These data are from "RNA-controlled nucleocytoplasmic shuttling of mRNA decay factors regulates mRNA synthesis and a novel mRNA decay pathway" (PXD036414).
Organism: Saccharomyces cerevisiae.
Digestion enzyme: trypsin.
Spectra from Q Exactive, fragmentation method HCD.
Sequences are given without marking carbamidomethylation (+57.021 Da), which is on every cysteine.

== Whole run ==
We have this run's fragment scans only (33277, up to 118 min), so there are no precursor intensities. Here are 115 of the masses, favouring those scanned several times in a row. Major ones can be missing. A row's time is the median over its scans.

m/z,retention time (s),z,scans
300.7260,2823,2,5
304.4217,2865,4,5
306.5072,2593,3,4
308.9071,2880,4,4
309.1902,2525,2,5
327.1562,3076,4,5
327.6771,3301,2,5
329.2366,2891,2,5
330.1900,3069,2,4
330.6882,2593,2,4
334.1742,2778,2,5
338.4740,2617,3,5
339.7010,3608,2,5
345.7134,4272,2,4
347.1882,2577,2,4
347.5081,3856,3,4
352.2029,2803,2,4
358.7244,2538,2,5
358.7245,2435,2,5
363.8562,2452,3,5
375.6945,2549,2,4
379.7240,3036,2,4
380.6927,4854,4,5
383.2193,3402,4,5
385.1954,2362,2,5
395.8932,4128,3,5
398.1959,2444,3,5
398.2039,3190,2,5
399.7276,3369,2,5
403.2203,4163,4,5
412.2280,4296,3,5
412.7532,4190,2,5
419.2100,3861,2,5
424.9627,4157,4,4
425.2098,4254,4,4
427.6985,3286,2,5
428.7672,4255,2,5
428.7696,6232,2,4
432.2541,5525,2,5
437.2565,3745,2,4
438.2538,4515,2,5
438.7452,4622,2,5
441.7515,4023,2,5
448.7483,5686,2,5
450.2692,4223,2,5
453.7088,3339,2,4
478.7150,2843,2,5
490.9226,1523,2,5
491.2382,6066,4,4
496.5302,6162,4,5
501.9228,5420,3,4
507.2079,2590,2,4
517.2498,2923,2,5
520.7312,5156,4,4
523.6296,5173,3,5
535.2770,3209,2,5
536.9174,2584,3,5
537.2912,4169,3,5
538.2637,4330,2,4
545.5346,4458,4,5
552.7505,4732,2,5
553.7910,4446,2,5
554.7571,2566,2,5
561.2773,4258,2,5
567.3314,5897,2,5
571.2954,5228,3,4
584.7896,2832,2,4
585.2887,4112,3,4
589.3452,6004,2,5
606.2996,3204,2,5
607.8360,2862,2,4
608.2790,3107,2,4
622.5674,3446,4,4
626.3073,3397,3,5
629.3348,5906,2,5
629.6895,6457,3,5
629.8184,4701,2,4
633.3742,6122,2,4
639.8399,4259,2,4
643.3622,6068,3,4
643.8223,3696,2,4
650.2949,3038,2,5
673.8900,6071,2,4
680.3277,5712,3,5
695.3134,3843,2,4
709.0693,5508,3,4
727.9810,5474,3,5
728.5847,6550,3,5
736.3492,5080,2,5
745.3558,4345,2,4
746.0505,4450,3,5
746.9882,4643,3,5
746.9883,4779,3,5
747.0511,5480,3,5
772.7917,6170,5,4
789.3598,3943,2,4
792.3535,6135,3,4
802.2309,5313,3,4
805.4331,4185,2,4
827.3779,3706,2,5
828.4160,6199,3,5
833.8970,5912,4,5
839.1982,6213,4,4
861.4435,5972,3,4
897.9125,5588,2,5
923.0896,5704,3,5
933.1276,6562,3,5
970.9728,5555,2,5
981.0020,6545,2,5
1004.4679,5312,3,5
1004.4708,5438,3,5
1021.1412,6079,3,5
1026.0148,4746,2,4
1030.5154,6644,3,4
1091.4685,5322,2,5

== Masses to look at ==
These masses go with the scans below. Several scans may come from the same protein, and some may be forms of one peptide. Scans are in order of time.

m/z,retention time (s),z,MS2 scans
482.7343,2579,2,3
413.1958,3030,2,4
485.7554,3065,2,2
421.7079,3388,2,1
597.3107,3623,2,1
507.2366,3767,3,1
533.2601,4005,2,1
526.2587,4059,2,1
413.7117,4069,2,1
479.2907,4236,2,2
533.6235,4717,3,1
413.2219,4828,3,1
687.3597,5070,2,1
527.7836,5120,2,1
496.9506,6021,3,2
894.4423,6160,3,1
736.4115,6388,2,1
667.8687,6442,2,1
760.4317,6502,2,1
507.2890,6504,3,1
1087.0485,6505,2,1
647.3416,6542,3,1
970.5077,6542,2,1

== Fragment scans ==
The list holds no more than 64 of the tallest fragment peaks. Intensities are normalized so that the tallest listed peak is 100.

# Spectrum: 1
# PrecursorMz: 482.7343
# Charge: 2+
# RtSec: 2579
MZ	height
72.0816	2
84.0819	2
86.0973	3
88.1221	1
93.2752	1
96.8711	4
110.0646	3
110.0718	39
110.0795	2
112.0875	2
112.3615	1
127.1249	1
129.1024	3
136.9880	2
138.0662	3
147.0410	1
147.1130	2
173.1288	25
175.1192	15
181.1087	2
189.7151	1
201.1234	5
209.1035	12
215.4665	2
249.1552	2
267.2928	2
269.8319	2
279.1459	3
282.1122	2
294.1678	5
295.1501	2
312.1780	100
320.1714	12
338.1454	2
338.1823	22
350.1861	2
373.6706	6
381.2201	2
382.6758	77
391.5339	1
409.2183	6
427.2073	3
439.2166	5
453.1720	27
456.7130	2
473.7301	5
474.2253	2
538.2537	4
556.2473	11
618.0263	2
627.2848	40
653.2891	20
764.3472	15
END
Suggested sequence: SIHAEDHR
Probability: 99%
From: RNA polymerase-associated protein CTR9 (CTR9, P89105)
What each peak is:
  175.1192 y(1)
  312.1780 y(2)
  427.2073 y(3)
  556.2473 y(4)
  627.2848 y(5)
  764.3472 y(6)
  382.6758 y(6) 2+
  439.2166 y(7) 2+
  201.1234 b(2)
  338.1823 b(3)
  409.2183 b(4)
  653.2891 b(6)
  294.1678 y(2)-H2O
  295.1501 y(2)-NH3
  373.6706 y(6)-H2O 2+
  320.1714 b(3)-H2O
  173.1288 a(2)
  473.7301 prec-H2O 2+
  474.2253 prec-NH3 2+
  181.1087 internal HA-CO
  209.1035 internal HA
  338.1454 internal HAE
  453.1720 internal HAED
  86.0973 Imm-L/I
  110.0718 Imm-H
  112.0875 Imm-R-NH3

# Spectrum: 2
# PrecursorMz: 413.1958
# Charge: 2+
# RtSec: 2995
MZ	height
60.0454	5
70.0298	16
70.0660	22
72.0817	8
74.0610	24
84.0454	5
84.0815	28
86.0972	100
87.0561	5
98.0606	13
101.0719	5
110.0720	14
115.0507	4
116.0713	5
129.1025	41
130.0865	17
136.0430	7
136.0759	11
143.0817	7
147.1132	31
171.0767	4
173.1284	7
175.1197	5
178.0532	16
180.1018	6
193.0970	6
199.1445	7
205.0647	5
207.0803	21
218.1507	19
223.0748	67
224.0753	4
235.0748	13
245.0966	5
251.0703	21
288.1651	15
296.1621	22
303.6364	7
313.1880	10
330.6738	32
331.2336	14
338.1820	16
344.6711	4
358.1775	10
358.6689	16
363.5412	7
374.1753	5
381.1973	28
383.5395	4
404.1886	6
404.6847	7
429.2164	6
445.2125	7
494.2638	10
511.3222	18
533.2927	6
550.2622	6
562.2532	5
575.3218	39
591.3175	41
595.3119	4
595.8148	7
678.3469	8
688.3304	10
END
Suggested sequence: M(+15.99)SPM(+31.99)IAK
Probability: 90%
From: RNA polymerase-associated protein CTR9 (CTR9, P89105)
What each peak is:
  147.1132 y(1)
  218.1507 y(2)
  331.2336 y(3)
  494.2638 y(4)
  591.3175 y(5)
  296.1621 y(5) 2+
  678.3469 y(6)
  235.0748 b(2)
  129.1025 y(1)-H2O
  130.0865 y(1)-NH3
  330.6738 y(6)-H2O 2+
  171.0767 b(2)-CH4SO
  207.0803 a(2)
  381.1973 prec-CH4SO 2+
  404.1886 prec-H2O 2+
  404.6847 prec-NH3 2+
  374.1753 internal PM(+31.99)I
  445.2125 internal PM(+31.99)IA
  60.0454 Imm-S
  70.0660 Imm-P
  84.0815 Imm-K-NH3
  86.0972 Imm-L/I

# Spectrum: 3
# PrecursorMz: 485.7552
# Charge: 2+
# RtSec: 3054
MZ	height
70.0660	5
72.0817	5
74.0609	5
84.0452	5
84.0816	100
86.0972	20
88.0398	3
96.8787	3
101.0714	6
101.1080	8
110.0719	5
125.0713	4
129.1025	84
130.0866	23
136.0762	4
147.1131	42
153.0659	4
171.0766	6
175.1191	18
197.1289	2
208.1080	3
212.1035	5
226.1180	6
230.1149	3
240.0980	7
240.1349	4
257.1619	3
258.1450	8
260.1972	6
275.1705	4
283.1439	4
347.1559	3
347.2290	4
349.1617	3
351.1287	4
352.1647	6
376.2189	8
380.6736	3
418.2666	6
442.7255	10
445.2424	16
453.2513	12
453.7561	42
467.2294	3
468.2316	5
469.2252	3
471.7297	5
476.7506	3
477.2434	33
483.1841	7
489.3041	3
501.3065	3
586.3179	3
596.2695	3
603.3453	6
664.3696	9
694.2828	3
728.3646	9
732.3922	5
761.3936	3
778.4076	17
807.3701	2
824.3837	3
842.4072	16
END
Suggested sequence: KNYM(+15.99)ASLK
Probability: 99%
From: RNA polymerase-associated protein CTR9 (CTR9, P89105)
What each peak is:
  147.1131 y(1)
  260.1972 y(2)
  347.2290 y(3)
  418.2666 y(4)
  728.3646 y(6)
  842.4072 y(7)
  129.1025 y(1)-H2O
  130.0866 y(1)-NH3
  501.3065 y(5)-CH4SO
  664.3696 y(6)-CH4SO
  778.4076 y(7)-CH4SO
  226.1180 b(2)-NH3
  694.2828 b(6)-NH3
  347.1559 b(6)-H2O 2+
  807.3701 b(7)-NH3
  101.1080 a(1)
  453.7561 prec-CH4SO 2+
  476.7506 prec-H2O 2+
  477.2434 prec-NH3 2+
  84.0816 Imm-K-NH3
  86.0972 Imm-L/I
  136.0762 Imm-Y

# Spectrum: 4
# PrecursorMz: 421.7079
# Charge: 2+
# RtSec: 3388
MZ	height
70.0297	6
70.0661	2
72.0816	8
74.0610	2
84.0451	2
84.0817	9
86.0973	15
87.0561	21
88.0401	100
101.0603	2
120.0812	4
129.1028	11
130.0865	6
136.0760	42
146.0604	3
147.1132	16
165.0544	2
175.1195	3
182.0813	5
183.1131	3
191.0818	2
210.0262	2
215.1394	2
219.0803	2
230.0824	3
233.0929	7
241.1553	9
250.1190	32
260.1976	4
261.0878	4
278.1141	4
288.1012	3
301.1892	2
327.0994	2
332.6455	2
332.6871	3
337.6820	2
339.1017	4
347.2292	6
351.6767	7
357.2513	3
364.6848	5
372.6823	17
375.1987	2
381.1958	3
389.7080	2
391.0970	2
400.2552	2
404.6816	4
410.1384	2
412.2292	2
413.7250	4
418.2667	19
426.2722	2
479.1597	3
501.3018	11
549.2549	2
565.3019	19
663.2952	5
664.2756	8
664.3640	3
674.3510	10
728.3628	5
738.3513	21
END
Compared with scan 3, this peptide measures about 128.09 Da lighter. Shared peaks include scan 3's y(1), y(2), y(3), y(4) and y(6).
Suggested sequence: NYM(+15.99)ASLK
Probability: 99%
From: RNA polymerase-associated protein CTR9 (CTR9, P89105)
What each peak is:
  147.1132 y(1)
  260.1976 y(2)
  347.2292 y(3)
  418.2667 y(4)
  565.3019 y(5)
  728.3628 y(6)
  364.6848 y(6) 2+
  278.1141 b(2)
  129.1028 y(1)-H2O
  130.0865 y(1)-NH3
  400.2552 y(4)-H2O
  501.3018 y(5)-CH4SO
  664.3640 y(6)-CH4SO
  332.6871 y(6)-CH4SO 2+
  261.0878 b(2)-NH3
  479.1597 b(4)-NH3
  87.0561 a(1)
  250.1190 a(2)
  389.7080 prec-CH4SO 2+
  84.0817 Imm-K-NH3
  86.0973 Imm-L/I
  136.0760 Imm-Y

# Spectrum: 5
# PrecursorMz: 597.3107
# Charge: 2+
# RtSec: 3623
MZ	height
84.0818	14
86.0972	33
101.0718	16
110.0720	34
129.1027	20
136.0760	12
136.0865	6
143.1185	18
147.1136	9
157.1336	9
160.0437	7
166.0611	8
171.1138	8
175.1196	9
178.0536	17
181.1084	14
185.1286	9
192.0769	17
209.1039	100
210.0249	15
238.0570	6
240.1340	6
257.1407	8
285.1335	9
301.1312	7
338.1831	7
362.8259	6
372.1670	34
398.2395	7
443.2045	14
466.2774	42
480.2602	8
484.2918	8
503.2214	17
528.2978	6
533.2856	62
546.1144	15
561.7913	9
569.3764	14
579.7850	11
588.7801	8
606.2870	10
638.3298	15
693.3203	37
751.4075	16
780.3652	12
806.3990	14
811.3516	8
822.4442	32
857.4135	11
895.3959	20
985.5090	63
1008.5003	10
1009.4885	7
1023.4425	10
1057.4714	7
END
Suggested sequence: AHYALGDYRK
Probability: 99%
From: RNA polymerase-associated protein CTR9 (CTR9, P89105)
What each peak is:
  147.1136 y(1)
  466.2774 y(3)
  638.3298 y(5)
  751.4075 y(6)
  822.4442 y(7)
  985.5090 y(8)
  561.7913 y(9) 2+
  209.1039 b(2)
  372.1670 b(3)
  443.2045 b(4)
  129.1027 y(1)-H2O
  181.1084 a(2)
  143.1185 internal LG-CO
  157.1336 internal AL-CO
  171.1138 internal LG
  185.1286 internal AL
  301.1312 internal HY
  84.0818 Imm-K-NH3
  86.0972 Imm-L/I
  110.0720 Imm-H
  136.0760 Imm-Y

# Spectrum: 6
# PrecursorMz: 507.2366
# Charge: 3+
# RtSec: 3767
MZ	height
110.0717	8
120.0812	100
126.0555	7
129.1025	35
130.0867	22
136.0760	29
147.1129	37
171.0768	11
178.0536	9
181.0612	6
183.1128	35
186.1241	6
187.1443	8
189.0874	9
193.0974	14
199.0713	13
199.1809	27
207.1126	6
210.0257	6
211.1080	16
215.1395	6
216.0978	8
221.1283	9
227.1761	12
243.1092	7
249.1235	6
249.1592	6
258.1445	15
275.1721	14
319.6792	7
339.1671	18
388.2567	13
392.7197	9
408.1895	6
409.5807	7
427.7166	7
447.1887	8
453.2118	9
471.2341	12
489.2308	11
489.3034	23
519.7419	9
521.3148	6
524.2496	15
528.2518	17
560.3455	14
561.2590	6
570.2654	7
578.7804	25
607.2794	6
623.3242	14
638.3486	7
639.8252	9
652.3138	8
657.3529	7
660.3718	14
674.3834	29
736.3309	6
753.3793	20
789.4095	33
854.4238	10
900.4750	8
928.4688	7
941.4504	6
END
Suggested sequence: ESFTNSTN(+0.98)DKTFK
Probability: 99%
From: RNA polymerase-associated protein CTR9 (CTR9, P89105)
What each peak is:
  147.1129 y(1)
  638.3486 y(5)
  319.6792 y(5) 2+
  753.3793 y(6)
  854.4238 y(7)
  427.7166 y(7) 2+
  941.4504 y(8)
  471.2341 y(8) 2+
  528.2518 y(9) 2+
  578.7804 y(10) 2+
  652.3138 y(11) 2+
  129.1025 y(1)-H2O
  130.0867 y(1)-NH3
  519.7419 y(9)-NH3 2+
  570.2654 y(10)-NH3 2+
  199.0713 b(2)-H2O
  447.1887 b(4)-H2O
  189.0874 a(2)
  120.0812 Imm-F

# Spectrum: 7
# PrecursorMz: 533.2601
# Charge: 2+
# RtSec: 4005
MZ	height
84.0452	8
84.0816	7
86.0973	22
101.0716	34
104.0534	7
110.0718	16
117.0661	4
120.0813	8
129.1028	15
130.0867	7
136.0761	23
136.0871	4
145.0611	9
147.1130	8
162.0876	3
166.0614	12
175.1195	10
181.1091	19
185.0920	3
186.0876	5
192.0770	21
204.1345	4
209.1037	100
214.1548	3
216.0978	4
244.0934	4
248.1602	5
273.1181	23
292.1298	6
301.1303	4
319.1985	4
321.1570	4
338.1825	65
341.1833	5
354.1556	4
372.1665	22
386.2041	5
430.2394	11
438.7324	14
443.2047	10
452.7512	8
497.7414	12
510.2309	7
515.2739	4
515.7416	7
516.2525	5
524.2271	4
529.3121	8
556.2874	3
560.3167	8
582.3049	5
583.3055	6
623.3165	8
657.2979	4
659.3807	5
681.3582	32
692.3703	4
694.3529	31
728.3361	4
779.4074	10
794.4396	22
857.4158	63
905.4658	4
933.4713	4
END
Relative to scan 5, the neutral mass is about 128.10 Da lighter. Recurring here: that scan's b(2), b(3) and b(4). Shifted by that mass: scan 5's y(3) to 338.1825 (y(2) here), y(5) to 510.2309 (y(4) here), y(6) to 623.3165 (y(5) here), y(7) to 694.3529 (y(6) here), y(8) to 857.4158 (y(7) here).
Suggested sequence: AHYALGDYR
Probability: 99%
From: RNA polymerase-associated protein CTR9 (CTR9, P89105)
What each peak is:
  175.1195 y(1)
  338.1825 y(2)
  510.2309 y(4)
  623.3165 y(5)
  694.3529 y(6)
  857.4158 y(7)
  497.7414 y(8) 2+
  209.1037 b(2)
  372.1665 b(3)
  443.2047 b(4)
  556.2874 b(5)
  728.3361 b(7)
  321.1570 y(2)-NH3
  354.1556 b(3)-H2O
  181.1091 a(2)
  301.1303 internal HY
  86.0973 Imm-L/I
  110.0718 Imm-H
  136.0761 Imm-Y
Apparently also in the isolation window: SGQLFSQATK, charge 2, m/z 533.78; its peaks: b(2) 145.0611, y(1) 147.1130, y(2) 248.1602, b(3) 273.1181, y(3) 319.1985, b(4) 386.2041, y(6) 681.3582, y(7) 794.4396

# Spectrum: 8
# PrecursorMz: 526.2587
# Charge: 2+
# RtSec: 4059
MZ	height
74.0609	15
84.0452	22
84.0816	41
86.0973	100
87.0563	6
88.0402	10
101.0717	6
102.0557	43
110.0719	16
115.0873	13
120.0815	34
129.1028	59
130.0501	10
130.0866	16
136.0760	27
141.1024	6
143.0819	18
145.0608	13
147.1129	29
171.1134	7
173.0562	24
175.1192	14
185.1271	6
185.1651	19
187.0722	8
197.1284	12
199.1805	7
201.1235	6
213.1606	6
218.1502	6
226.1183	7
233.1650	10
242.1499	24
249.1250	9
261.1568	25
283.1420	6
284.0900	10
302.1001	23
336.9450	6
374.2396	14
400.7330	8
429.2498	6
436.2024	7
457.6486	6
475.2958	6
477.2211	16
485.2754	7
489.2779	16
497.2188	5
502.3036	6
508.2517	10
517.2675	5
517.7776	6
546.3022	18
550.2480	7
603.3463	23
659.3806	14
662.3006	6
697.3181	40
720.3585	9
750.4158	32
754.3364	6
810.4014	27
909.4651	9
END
Suggested sequence: DGEFTQLNK
Probability: 99%
From: Vacuolar membrane protein PEP3 (PEP3, P27801)
What each peak is:
  147.1129 y(1)
  261.1568 y(2)
  374.2396 y(3)
  502.3036 y(4)
  603.3463 y(5)
  750.4158 y(6)
  173.0562 b(2)
  302.1001 b(3)
  129.1028 y(1)-H2O
  130.0866 y(1)-NH3
  485.2754 y(4)-NH3
  284.0900 b(3)-H2O
  88.0402 a(1)
  145.0608 a(2)
  74.0609 Imm-T
  84.0452 Imm-E-H2O
  84.0816 Imm-K-NH3
  86.0973 Imm-L/I
  87.0563 Imm-N
  101.0717 Imm-Q
  102.0557 Imm-E
  120.0815 Imm-F

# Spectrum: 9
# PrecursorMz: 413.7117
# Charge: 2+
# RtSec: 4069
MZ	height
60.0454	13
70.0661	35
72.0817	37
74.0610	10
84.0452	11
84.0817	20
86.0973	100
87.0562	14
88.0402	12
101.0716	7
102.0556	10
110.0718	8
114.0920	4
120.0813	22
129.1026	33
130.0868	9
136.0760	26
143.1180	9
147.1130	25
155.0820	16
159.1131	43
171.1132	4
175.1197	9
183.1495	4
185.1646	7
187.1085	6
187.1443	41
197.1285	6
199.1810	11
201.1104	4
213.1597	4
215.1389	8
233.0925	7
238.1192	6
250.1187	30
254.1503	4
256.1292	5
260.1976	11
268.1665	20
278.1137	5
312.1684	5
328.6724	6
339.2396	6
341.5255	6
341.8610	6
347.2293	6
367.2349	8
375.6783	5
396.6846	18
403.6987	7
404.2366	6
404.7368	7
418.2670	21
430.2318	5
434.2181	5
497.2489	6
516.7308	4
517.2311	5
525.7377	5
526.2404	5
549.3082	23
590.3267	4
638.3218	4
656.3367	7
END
Relative to scan 4, the neutral mass is about 15.99 Da lighter. Recurring here: scan 4's b(2), y(1), y(2), y(3) and y(4). Shifted by that mass: that scan's y(5) to 549.3082.
Suggested sequence: NYMASLK
Probability: 99%
From: RNA polymerase-associated protein CTR9 (CTR9, P89105)
What each peak is:
  147.1130 y(1)
  260.1976 y(2)
  347.2293 y(3)
  418.2670 y(4)
  549.3082 y(5)
  278.1137 b(2)
  129.1026 y(1)-H2O
  130.0868 y(1)-NH3
  87.0562 a(1)
  250.1187 a(2)
  60.0454 Imm-S
  84.0817 Imm-K-NH3
  86.0973 Imm-L/I
  136.0760 Imm-Y

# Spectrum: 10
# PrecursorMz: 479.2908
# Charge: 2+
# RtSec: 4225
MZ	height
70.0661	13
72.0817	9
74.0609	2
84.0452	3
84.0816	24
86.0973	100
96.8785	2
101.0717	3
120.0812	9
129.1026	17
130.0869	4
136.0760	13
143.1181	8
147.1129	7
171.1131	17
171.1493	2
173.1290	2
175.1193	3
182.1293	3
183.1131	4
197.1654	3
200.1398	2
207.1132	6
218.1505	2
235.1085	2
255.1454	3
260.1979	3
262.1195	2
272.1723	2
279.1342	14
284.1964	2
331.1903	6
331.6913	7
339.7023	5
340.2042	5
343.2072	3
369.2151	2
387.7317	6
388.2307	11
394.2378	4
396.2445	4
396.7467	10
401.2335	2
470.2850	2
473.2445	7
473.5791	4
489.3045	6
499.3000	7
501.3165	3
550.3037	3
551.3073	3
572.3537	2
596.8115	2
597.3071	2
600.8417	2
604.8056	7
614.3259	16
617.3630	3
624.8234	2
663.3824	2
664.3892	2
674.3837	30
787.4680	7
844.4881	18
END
Suggested sequence: LGLGQTQIK
Probability: 99%
From: RNA polymerase-associated protein CTR9 (CTR9, P89105)
What each peak is:
  147.1129 y(1)
  260.1979 y(2)
  489.3045 y(4)
  617.3630 y(5)
  674.3837 y(6)
  787.4680 y(7)
  394.2378 y(7) 2+
  844.4881 y(8)
  171.1131 b(2)
  284.1964 b(3)
  129.1026 y(1)-H2O
  130.0869 y(1)-NH3
  143.1181 a(2)
  470.2850 prec-H2O 2+
  74.0609 Imm-T
  84.0452 Imm-Q-NH3
  84.0816 Imm-K-NH3
  86.0973 Imm-L/I
  101.0717 Imm-Q

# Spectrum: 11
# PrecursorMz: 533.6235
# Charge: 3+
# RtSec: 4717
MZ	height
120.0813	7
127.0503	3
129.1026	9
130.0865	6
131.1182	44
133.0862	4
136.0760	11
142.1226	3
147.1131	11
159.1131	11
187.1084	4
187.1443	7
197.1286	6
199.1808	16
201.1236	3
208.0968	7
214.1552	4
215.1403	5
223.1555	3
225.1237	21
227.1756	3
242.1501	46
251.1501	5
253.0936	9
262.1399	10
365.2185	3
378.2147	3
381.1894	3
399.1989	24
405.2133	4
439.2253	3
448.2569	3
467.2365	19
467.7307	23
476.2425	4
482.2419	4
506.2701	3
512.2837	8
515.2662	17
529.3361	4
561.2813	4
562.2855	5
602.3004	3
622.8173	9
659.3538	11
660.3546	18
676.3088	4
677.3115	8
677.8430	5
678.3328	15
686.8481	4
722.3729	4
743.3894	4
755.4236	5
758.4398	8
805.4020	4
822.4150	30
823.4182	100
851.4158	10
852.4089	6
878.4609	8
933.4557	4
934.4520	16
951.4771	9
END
Suggested sequence: LLQSFDHPNVSTIK
Probability: 90%
From: CTD kinase subunit alpha (CTK1, Q03957)
What each peak is:
  147.1131 y(1)
  758.4398 y(7)
  448.2569 y(8) 2+
  622.8173 y(11) 2+
  686.8481 y(12) 2+
  743.3894 y(13) 2+
  227.1756 b(2)
  129.1026 y(1)-H2O
  130.0865 y(1)-NH3
  529.3361 y(5)-H2O
  677.8430 y(12)-H2O 2+
  678.3328 y(12)-NH3 2+
  823.4182 b(7)-H2O
  199.1808 a(2)
  120.0813 Imm-F

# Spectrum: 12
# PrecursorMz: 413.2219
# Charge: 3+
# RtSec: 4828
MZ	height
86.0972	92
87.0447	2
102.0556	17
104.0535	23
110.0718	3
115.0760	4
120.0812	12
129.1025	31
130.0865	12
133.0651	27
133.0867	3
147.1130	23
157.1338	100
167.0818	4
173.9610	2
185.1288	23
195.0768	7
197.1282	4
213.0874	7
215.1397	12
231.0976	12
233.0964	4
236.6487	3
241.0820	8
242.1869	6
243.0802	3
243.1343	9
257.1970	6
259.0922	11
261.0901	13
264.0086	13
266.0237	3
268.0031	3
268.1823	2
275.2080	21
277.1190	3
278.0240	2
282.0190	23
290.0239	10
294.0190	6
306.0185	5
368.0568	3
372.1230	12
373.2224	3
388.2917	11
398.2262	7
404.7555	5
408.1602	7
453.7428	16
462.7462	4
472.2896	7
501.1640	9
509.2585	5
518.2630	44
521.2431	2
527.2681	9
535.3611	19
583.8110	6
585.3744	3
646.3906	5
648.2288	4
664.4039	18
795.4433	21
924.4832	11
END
Suggested sequence: ALEEMEFIKK
Probability: 99%
From: RNA polymerase-associated protein CTR9 (CTR9, P89105)
What each peak is:
  147.1130 y(1)
  275.2080 y(2)
  388.2917 y(3)
  535.3611 y(4)
  268.1823 y(4) 2+
  664.4039 y(5)
  795.4433 y(6)
  398.2262 y(6) 2+
  924.4832 y(7)
  462.7462 y(7) 2+
  527.2681 y(8) 2+
  583.8110 y(9) 2+
  185.1288 b(2)
  129.1025 y(1)-H2O
  130.0865 y(1)-NH3
  257.1970 y(2)-H2O
  646.3906 y(5)-H2O
  453.7428 y(7)-H2O 2+
  518.2630 y(8)-H2O 2+
  157.1338 a(2)
  215.1397 internal LE-CO
  231.0976 internal EE-CO
  233.0964 internal EM-CO
  241.0820 internal EE-H2O
  242.1869 internal IK
  243.0802 internal EM-H2O
  243.1343 internal LE
  259.0922 internal EE
  261.0901 internal EM
  277.1190 internal EF
  408.1602 internal MEF
  521.2431 internal MEFI
  86.0972 Imm-L/I
  102.0556 Imm-E
  104.0535 Imm-M
  120.0812 Imm-F

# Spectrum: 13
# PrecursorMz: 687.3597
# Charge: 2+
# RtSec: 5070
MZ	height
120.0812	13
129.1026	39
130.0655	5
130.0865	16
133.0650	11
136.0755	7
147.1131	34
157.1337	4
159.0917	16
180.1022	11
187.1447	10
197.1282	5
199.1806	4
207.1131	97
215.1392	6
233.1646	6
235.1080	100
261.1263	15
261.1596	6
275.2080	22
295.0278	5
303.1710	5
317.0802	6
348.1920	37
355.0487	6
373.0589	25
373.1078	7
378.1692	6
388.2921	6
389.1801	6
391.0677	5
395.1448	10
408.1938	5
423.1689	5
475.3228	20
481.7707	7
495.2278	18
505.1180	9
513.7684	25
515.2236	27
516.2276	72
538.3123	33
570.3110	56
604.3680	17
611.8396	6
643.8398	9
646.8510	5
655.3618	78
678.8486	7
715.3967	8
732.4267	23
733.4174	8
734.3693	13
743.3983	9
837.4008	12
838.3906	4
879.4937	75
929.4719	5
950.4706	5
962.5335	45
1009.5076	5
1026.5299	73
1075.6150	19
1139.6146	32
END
Suggested sequence: SFIM(+15.99)FQESLKK
Probability: 99%
From: RNA polymerase-associated protein CTR9 (CTR9, P89105)
What each peak is:
  147.1131 y(1)
  275.2080 y(2)
  388.2921 y(3)
  475.3228 y(4)
  604.3680 y(5)
  732.4267 y(6)
  879.4937 y(7)
  1026.5299 y(8)
  513.7684 y(8) 2+
  1139.6146 y(9)
  570.3110 y(9) 2+
  643.8398 y(10) 2+
  235.1080 b(2)
  348.1920 b(3)
  495.2278 b(4)
  129.1026 y(1)-H2O
  130.0865 y(1)-NH3
  715.3967 y(6)-NH3
  962.5335 y(8)-CH4SO
  1009.5076 y(8)-NH3
  481.7707 y(8)-CH4SO 2+
  1075.6150 y(9)-CH4SO
  538.3123 y(9)-CH4SO 2+
  207.1131 a(2)
  655.3618 prec-CH4SO 2+
  678.8486 prec-NH3 2+
  233.1646 internal FI-CO
  261.1263 internal IM(+15.99)
  261.1596 internal FI
  408.1938 internal FIM(+15.99)
  423.1689 internal M(+15.99)FQ
  120.0812 Imm-F

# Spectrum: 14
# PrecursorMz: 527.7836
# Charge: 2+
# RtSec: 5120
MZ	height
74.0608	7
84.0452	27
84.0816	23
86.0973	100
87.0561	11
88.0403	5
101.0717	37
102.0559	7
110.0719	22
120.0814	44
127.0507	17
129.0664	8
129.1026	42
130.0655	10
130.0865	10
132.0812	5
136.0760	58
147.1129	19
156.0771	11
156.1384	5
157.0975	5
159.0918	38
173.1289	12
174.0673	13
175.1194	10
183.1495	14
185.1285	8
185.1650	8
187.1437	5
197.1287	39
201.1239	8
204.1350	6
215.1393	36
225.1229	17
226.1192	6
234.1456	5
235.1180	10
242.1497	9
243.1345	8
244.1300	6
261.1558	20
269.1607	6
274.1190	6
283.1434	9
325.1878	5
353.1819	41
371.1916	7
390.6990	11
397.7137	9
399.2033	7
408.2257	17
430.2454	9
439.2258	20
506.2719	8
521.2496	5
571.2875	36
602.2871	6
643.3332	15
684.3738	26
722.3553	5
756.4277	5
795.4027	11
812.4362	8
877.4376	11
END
Suggested sequence: ELQIYFNK
Probability: 99%
From: SAGA complex/transcription factor TFIID complex subunit TAF6 (TAF6, P53040)
What each peak is:
  147.1129 y(1)
  261.1558 y(2)
  408.2257 y(3)
  571.2875 y(4)
  684.3738 y(5)
  812.4362 y(6)
  243.1345 b(2)
  371.1916 b(3)
  129.1026 y(1)-H2O
  130.0865 y(1)-NH3
  244.1300 y(2)-NH3
  795.4027 y(6)-NH3
  225.1229 b(2)-H2O
  353.1819 b(3)-H2O
  102.0559 a(1)
  215.1393 a(2)
  242.1497 internal LQ
  84.0452 Imm-E-H2O
  84.0816 Imm-K-NH3
  86.0973 Imm-L/I
  87.0561 Imm-N
  101.0717 Imm-Q
  120.0814 Imm-F
  136.0760 Imm-Y

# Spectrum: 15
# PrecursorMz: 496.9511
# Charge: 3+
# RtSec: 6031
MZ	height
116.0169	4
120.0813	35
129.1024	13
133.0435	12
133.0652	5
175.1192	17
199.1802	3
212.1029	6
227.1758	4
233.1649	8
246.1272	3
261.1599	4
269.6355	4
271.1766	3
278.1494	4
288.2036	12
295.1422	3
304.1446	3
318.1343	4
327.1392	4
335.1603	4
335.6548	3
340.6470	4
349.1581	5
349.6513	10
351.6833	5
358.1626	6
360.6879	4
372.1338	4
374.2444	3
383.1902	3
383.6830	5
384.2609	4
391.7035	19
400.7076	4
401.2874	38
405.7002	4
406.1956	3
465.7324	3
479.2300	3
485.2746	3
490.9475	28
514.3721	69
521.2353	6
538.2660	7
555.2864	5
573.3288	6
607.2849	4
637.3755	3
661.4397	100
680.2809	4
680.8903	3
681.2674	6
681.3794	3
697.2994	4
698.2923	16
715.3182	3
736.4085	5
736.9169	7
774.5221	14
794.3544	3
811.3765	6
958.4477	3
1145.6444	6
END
Suggested sequence: QSKPNCLFLLLR
Probability: 99%
From: RNA polymerase-associated protein CTR9 (CTR9, P89105)
What each peak is:
  175.1192 y(1)
  288.2036 y(2)
  401.2874 y(3)
  514.3721 y(4)
  661.4397 y(5)
  774.5221 y(6)
  1145.6444 y(9)
  573.3288 y(9) 2+
  637.3755 y(10) 2+
  680.8903 y(11) 2+
  555.2864 b(5)
  278.1494 b(5) 2+
  715.3182 b(6)
  358.1626 b(6) 2+
  271.1766 y(2)-NH3
  384.2609 y(3)-NH3
  538.2660 b(5)-NH3
  269.6355 b(5)-NH3 2+
  698.2923 b(6)-NH3
  349.1581 b(6)-H2O 2+
  349.6513 b(6)-NH3 2+
  811.3765 b(7)-NH3
  405.7002 b(7)-H2O 2+
  406.1956 b(7)-NH3 2+
  958.4477 b(8)-NH3
  479.2300 b(8)-H2O 2+
  490.9475 prec-H2O 3+
  199.1802 internal LL-CO
  212.1029 internal PN
  227.1758 internal LL
  233.1649 internal LF-CO
  261.1599 internal LF
  372.1338 internal PNC
  374.2444 internal LFL
  120.0813 Imm-F
  133.0435 Imm-C(cam)

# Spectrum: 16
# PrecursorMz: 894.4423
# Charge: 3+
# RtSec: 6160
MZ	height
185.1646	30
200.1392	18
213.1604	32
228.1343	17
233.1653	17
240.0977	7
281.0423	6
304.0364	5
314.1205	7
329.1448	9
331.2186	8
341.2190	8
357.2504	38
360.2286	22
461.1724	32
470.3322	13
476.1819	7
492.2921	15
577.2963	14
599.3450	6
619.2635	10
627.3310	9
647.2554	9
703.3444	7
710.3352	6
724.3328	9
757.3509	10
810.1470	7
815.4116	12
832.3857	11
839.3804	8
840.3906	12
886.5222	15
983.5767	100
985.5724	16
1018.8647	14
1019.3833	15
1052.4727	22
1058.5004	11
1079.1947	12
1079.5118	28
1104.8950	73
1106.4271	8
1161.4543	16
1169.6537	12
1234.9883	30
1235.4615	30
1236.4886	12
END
Suggested sequence: (+42.01)-TNAM(+15.99)KVEGYPSM(+15.99)EWPTSLDIPLK
Probability: 90%
From: RNA polymerase-associated protein CTR9 (CTR9, P89105)
What each peak is:
  357.2504 y(3)
  470.3322 y(4)
  886.5222 y(8)
  983.5767 y(9)
  492.2921 y(9) 2+
  1169.6537 y(10)
  815.4116 y(14) 2+
  329.1448 b(3)
  476.1819 b(4)
  703.3444 b(6)
  832.3857 b(7)
  1052.4727 b(9)
  240.0977 b(2)-H2O
  461.1724 internal PSM(+15.99)E
  627.3310 internal PTSLDI

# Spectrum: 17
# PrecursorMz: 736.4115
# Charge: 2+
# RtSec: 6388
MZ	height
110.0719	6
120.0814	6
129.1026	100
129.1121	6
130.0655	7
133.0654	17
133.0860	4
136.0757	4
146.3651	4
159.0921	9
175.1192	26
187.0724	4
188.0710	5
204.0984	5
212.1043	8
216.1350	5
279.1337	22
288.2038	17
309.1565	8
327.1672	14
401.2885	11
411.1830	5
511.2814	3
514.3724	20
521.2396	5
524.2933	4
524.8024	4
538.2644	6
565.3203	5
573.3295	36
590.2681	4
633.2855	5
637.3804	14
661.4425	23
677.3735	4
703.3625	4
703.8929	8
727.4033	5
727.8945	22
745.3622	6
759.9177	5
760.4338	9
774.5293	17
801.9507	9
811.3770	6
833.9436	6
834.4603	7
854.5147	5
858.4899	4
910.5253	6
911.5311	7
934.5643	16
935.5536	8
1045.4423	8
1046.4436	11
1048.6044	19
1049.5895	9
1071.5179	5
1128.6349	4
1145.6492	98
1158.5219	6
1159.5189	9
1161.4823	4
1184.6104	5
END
Against scan 15, the neutral mass is about 17.02 Da lighter. Recurring here: that scan's y(2), y(3), y(4), y(5), y(6), y(9), y(9) 2+ and y(10) 2+. Shifted by that mass: that scan's b(5) to 538.2644.
Suggested sequence: (-17.03)-QSKPNCLFLLLR
Probability: 99%
From: RNA polymerase-associated protein CTR9 (CTR9, P89105)
What each peak is:
  175.1192 y(1)
  288.2038 y(2)
  401.2885 y(3)
  514.3724 y(4)
  661.4425 y(5)
  774.5293 y(6)
  934.5643 y(7)
  1048.6044 y(8)
  524.8024 y(8) 2+
  1145.6492 y(9)
  573.3295 y(9) 2+
  637.3804 y(10) 2+
  327.1672 b(3)
  538.2644 b(5)
  811.3770 b(7)
  1071.5179 b(9)
  1184.6104 b(10)
  1128.6349 y(9)-NH3
  309.1565 b(3)-H2O
  521.2396 b(5)-NH3
  727.4033 prec-H2O 2+
  727.8945 prec-NH3 2+
  212.1043 internal PN
  216.1350 internal SK
  120.0814 Imm-F
  129.1121 Imm-R
Apparently also in the isolation window: HCIYGLDADLIM(+15.99)LGLSTHGPHFALLR, charge 4, m/z 734.88; its peaks: b(3) 411.1830, y(8) 910.5253, b(9) 1045.4423, b(10) 1158.5219

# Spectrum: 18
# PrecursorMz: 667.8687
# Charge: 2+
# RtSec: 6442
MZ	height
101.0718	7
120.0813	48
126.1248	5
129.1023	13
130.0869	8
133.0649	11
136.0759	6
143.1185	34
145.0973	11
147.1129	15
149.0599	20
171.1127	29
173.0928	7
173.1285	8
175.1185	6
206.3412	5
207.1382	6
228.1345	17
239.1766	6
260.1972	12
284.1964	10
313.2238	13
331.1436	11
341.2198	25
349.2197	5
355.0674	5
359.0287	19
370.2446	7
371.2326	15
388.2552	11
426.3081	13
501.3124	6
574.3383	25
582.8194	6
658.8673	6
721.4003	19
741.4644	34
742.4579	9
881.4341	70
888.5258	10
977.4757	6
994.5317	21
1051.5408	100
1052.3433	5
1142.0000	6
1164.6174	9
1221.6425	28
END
Suggested sequence: IGIGLCFWQLK
Probability: 99%
From: RNA polymerase-associated protein CTR9 (CTR9, P89105)
What each peak is:
  147.1129 y(1)
  260.1972 y(2)
  388.2552 y(3)
  574.3383 y(4)
  721.4003 y(5)
  881.4341 y(6)
  994.5317 y(7)
  1051.5408 y(8)
  1164.6174 y(9)
  582.8194 y(9) 2+
  1221.6425 y(10)
  171.1127 b(2)
  284.1964 b(3)
  341.2198 b(4)
  129.1023 y(1)-H2O
  130.0869 y(1)-NH3
  370.2446 y(3)-H2O
  371.2326 y(3)-NH3
  143.1185 a(2)
  313.2238 a(4)
  658.8673 prec-H2O 2+
  228.1345 internal GIG
  331.1436 internal GLC
  101.0718 Imm-Q
  120.0813 Imm-F

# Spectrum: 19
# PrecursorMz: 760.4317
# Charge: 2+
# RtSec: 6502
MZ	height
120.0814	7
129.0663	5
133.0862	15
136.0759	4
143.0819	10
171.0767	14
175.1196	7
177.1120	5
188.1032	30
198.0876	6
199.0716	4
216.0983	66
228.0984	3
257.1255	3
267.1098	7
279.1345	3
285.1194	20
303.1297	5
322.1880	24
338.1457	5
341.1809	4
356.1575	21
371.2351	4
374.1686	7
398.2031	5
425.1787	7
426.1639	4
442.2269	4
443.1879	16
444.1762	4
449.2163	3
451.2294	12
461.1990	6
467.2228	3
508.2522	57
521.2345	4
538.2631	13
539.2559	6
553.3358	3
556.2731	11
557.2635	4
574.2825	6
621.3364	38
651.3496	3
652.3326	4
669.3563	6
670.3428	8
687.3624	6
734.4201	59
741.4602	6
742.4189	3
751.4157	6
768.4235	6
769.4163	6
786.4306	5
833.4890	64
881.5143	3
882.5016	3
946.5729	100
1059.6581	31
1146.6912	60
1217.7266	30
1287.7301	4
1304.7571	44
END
Suggested sequence: NTSASILVLLGEFR
Probability: 99%
From: RNA polymerase-associated protein CTR9 (CTR9, P89105)
What each peak is:
  175.1196 y(1)
  322.1880 y(2)
  451.2294 y(3)
  508.2522 y(4)
  621.3364 y(5)
  734.4201 y(6)
  833.4890 y(7)
  946.5729 y(8)
  1059.6581 y(9)
  1146.6912 y(10)
  1217.7266 y(11)
  1304.7571 y(12)
  216.0983 b(2)
  303.1297 b(3)
  374.1686 b(4)
  461.1990 b(5)
  574.2825 b(6)
  687.3624 b(7)
  786.4306 b(8)
  1287.7301 y(12)-NH3
  198.0876 b(2)-H2O
  199.0716 b(2)-NH3
  285.1194 b(3)-H2O
  356.1575 b(4)-H2O
  443.1879 b(5)-H2O
  444.1762 b(5)-NH3
  556.2731 b(6)-H2O
  669.3563 b(7)-H2O
  670.3428 b(7)-NH3
  768.4235 b(8)-H2O
  769.4163 b(8)-NH3
  881.5143 b(9)-H2O
  882.5016 b(9)-NH3
  188.1032 a(2)
  751.4157 prec-H2O 2+
  120.0814 Imm-F

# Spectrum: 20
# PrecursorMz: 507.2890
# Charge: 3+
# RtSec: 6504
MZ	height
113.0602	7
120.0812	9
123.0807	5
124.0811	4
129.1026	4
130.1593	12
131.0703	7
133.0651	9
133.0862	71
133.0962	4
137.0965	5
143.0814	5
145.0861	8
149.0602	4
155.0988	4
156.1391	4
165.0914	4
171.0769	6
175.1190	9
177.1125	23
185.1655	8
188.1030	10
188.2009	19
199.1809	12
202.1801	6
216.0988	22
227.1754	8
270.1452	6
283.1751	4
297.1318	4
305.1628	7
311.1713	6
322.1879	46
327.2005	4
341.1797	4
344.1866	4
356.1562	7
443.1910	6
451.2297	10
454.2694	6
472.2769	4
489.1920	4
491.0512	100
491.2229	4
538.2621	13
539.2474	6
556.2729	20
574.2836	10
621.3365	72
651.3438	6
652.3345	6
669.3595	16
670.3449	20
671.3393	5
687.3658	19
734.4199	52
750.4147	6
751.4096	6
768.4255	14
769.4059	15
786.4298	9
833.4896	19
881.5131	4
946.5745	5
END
Same neutral mass as scan 19, in a different charge state and at about the same time. Shared peaks include scan 19's b(8), y(1), y(2), y(3), y(5), y(6), y(7) and y(8).
Suggested sequence: NTSASILVLLGEFR
Probability: 99%
From: RNA polymerase-associated protein CTR9 (CTR9, P89105)
What each peak is:
  175.1190 y(1)
  322.1879 y(2)
  451.2297 y(3)
  621.3365 y(5)
  311.1713 y(5) 2+
  734.4199 y(6)
  833.4896 y(7)
  946.5745 y(8)
  216.0988 b(2)
  574.2836 b(6)
  687.3658 b(7)
  786.4298 b(8)
  305.1628 y(2)-NH3
  491.2229 y(4)-NH3
  356.1562 b(4)-H2O
  443.1910 b(5)-H2O
  556.2729 b(6)-H2O
  669.3595 b(7)-H2O
  670.3449 b(7)-NH3
  768.4255 b(8)-H2O
  769.4059 b(8)-NH3
  881.5131 b(9)-H2O
  188.1030 a(2)
  199.1809 internal IL-CO
  227.1754 internal IL
  120.0812 Imm-F

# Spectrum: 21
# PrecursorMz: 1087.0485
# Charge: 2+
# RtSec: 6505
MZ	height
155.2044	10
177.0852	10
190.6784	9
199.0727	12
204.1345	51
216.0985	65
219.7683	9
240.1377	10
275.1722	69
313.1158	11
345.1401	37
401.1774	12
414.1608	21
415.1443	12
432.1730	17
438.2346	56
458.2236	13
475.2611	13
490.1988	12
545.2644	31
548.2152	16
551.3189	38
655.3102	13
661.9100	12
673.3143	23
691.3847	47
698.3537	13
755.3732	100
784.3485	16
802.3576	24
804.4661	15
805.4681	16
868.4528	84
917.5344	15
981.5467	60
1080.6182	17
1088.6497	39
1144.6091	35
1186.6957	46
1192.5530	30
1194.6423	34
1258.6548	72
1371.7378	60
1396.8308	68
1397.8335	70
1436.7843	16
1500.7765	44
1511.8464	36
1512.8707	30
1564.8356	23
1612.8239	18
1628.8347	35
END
Suggested sequence: TNESLQELNYILGM(+15.99)LYAGK
Probability: 99%
From: RNA polymerase-associated protein CTR9 (CTR9, P89105)
What each peak is:
  204.1345 y(2)
  275.1722 y(3)
  438.2346 y(4)
  551.3189 y(5)
  698.3537 y(6)
  755.3732 y(7)
  868.4528 y(8)
  981.5467 y(9)
  1144.6091 y(10)
  1258.6548 y(11)
  1371.7378 y(12)
  1500.7765 y(13)
  1628.8347 y(14)
  216.0985 b(2)
  345.1401 b(3)
  432.1730 b(4)
  545.2644 b(5)
  673.3143 b(6)
  802.3576 b(7)
  1192.5530 b(10)
  804.4661 y(8)-CH4SO
  1436.7843 y(13)-CH4SO
  1564.8356 y(14)-CH4SO
  199.0727 b(2)-NH3
  414.1608 b(4)-H2O
  415.1443 b(4)-NH3
  655.3102 b(6)-H2O
  784.3485 b(7)-H2O
  458.2236 internal ESLQ
  805.4681 y(8)-CH4SO isotope

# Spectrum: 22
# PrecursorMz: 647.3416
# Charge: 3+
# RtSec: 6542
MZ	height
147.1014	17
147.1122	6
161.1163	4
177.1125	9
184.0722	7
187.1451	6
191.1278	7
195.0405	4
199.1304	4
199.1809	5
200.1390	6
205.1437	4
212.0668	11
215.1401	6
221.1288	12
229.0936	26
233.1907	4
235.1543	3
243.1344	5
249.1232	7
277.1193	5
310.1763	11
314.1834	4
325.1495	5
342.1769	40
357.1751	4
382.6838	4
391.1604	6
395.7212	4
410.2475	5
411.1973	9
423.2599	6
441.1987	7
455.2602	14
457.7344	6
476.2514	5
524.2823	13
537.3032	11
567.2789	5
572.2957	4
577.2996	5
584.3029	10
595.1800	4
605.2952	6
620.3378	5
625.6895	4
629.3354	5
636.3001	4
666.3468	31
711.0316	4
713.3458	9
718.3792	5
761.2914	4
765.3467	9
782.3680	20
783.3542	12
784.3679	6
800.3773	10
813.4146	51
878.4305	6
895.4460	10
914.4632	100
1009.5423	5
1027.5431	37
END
Suggested sequence: NNLLEESIITFENLYK
Probability: 99%
From: RNA polymerase-associated protein CTR9 (CTR9, P89105)
What each peak is:
  147.1122 y(1)
  310.1763 y(2)
  423.2599 y(3)
  537.3032 y(4)
  666.3468 y(5)
  813.4146 y(6)
  914.4632 y(7)
  457.7344 y(7) 2+
  1027.5431 y(8)
  229.0936 b(2)
  342.1769 b(3)
  455.2602 b(4)
  584.3029 b(5)
  713.3458 b(6)
  800.3773 b(7)
  1009.5423 y(8)-H2O
  212.0668 b(2)-NH3
  325.1495 b(3)-NH3
  567.2789 b(5)-NH3
  782.3680 b(7)-H2O
  783.3542 b(7)-NH3
  895.4460 b(8)-H2O
  314.1834 a(3)
  187.1451 internal IT-CO
  215.1401 internal IT
  221.1288 internal TF-CO
  243.1344 internal LE
  249.1232 internal TF
  277.1193 internal FE
  357.1751 internal ENL
  391.1604 internal FEN

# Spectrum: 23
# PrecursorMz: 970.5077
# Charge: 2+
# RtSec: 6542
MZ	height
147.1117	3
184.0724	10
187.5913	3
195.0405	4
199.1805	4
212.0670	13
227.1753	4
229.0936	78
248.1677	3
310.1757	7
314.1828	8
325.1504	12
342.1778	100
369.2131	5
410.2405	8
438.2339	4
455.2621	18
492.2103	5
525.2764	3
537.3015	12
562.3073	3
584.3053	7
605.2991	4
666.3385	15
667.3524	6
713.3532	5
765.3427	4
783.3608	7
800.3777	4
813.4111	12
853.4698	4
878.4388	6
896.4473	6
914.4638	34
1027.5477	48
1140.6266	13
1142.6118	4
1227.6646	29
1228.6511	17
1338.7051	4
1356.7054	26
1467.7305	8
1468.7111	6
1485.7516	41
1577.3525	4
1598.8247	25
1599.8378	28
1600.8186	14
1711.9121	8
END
The same neutral mass as scan 22, in a different charge state and at about the same time. The peaks in common include scan 22's b(7), y(1), y(2), y(4), y(5), y(6), y(7) and y(8).
Suggested sequence: NNLLEESIITFENLYK
Probability: 99%
From: RNA polymerase-associated protein CTR9 (CTR9, P89105)
What each peak is:
  147.1117 y(1)
  310.1757 y(2)
  537.3015 y(4)
  666.3385 y(5)
  813.4111 y(6)
  914.4638 y(7)
  1027.5477 y(8)
  1140.6266 y(9)
  1227.6646 y(10)
  1356.7054 y(11)
  1485.7516 y(12)
  1598.8247 y(13)
  1711.9121 y(14)
  229.0936 b(2)
  342.1778 b(3)
  455.2621 b(4)
  584.3053 b(5)
  713.3532 b(6)
  800.3777 b(7)
  562.3073 y(9)-NH3 2+
  1338.7051 y(11)-H2O
  1467.7305 y(12)-H2O
  1468.7111 y(12)-NH3
  212.0670 b(2)-NH3
  325.1504 b(3)-NH3
  438.2339 b(4)-NH3
  783.3608 b(7)-NH3
  896.4473 b(8)-NH3
  314.1828 a(3)
  199.1805 internal LL-CO
  227.1753 internal LL
  492.2103 internal TFEN
  1599.8378 y(13) isotope

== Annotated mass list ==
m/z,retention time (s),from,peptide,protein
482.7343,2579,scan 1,SIHAEDHR,CTR9
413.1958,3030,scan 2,M(+15.99)SPM(+31.99)IAK,CTR9
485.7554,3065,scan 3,KNYM(+15.99)ASLK,CTR9
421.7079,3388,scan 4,NYM(+15.99)ASLK,CTR9
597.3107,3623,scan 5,AHYALGDYRK,CTR9
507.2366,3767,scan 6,ESFTNSTN(+0.98)DKTFK,CTR9
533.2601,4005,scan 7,AHYALGDYR,CTR9
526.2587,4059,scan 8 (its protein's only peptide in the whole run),DGEFTQLNK,PEP3 (rests on one peptide)
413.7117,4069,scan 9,NYMASLK,CTR9
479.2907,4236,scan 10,LGLGQTQIK,CTR9
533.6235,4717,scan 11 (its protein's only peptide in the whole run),LLQSFDHPNVSTIK,CTK1 (rests on one peptide)
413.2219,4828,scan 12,ALEEMEFIKK,CTR9
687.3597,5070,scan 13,SFIM(+15.99)FQESLKK,CTR9
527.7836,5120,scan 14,ELQIYFNK,TAF6
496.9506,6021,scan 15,QSKPNCLFLLLR,CTR9
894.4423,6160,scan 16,(+42.01)-TNAM(+15.99)KVEGYPSM(+15.99)EWPTSLDIPLK,CTR9
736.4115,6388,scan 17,(-17.03)-QSKPNCLFLLLR,CTR9
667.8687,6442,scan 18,IGIGLCFWQLK,CTR9
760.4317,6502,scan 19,NTSASILVLLGEFR,CTR9
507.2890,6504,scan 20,NTSASILVLLGEFR,CTR9
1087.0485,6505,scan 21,TNESLQELNYILGM(+15.99)LYAGK,CTR9
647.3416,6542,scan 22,NNLLEESIITFENLYK,CTR9
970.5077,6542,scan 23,NNLLEESIITFENLYK,CTR9

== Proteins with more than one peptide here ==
- Scans 1, 2, 3, 4, 5, 6, 7, 9, 10, 12, 13, 15, 16, 17, 18, 19, 20, 21, 22 and 23: 16 peptides of RNA polymerase-associated protein CTR9 (CTR9, P89105). These scans cover residues 2-24, 167-174, 178-189, 197-204, 222-232, 251-277, 328-334, 347-367, 376-419 and 488-497 of its 1077 residues.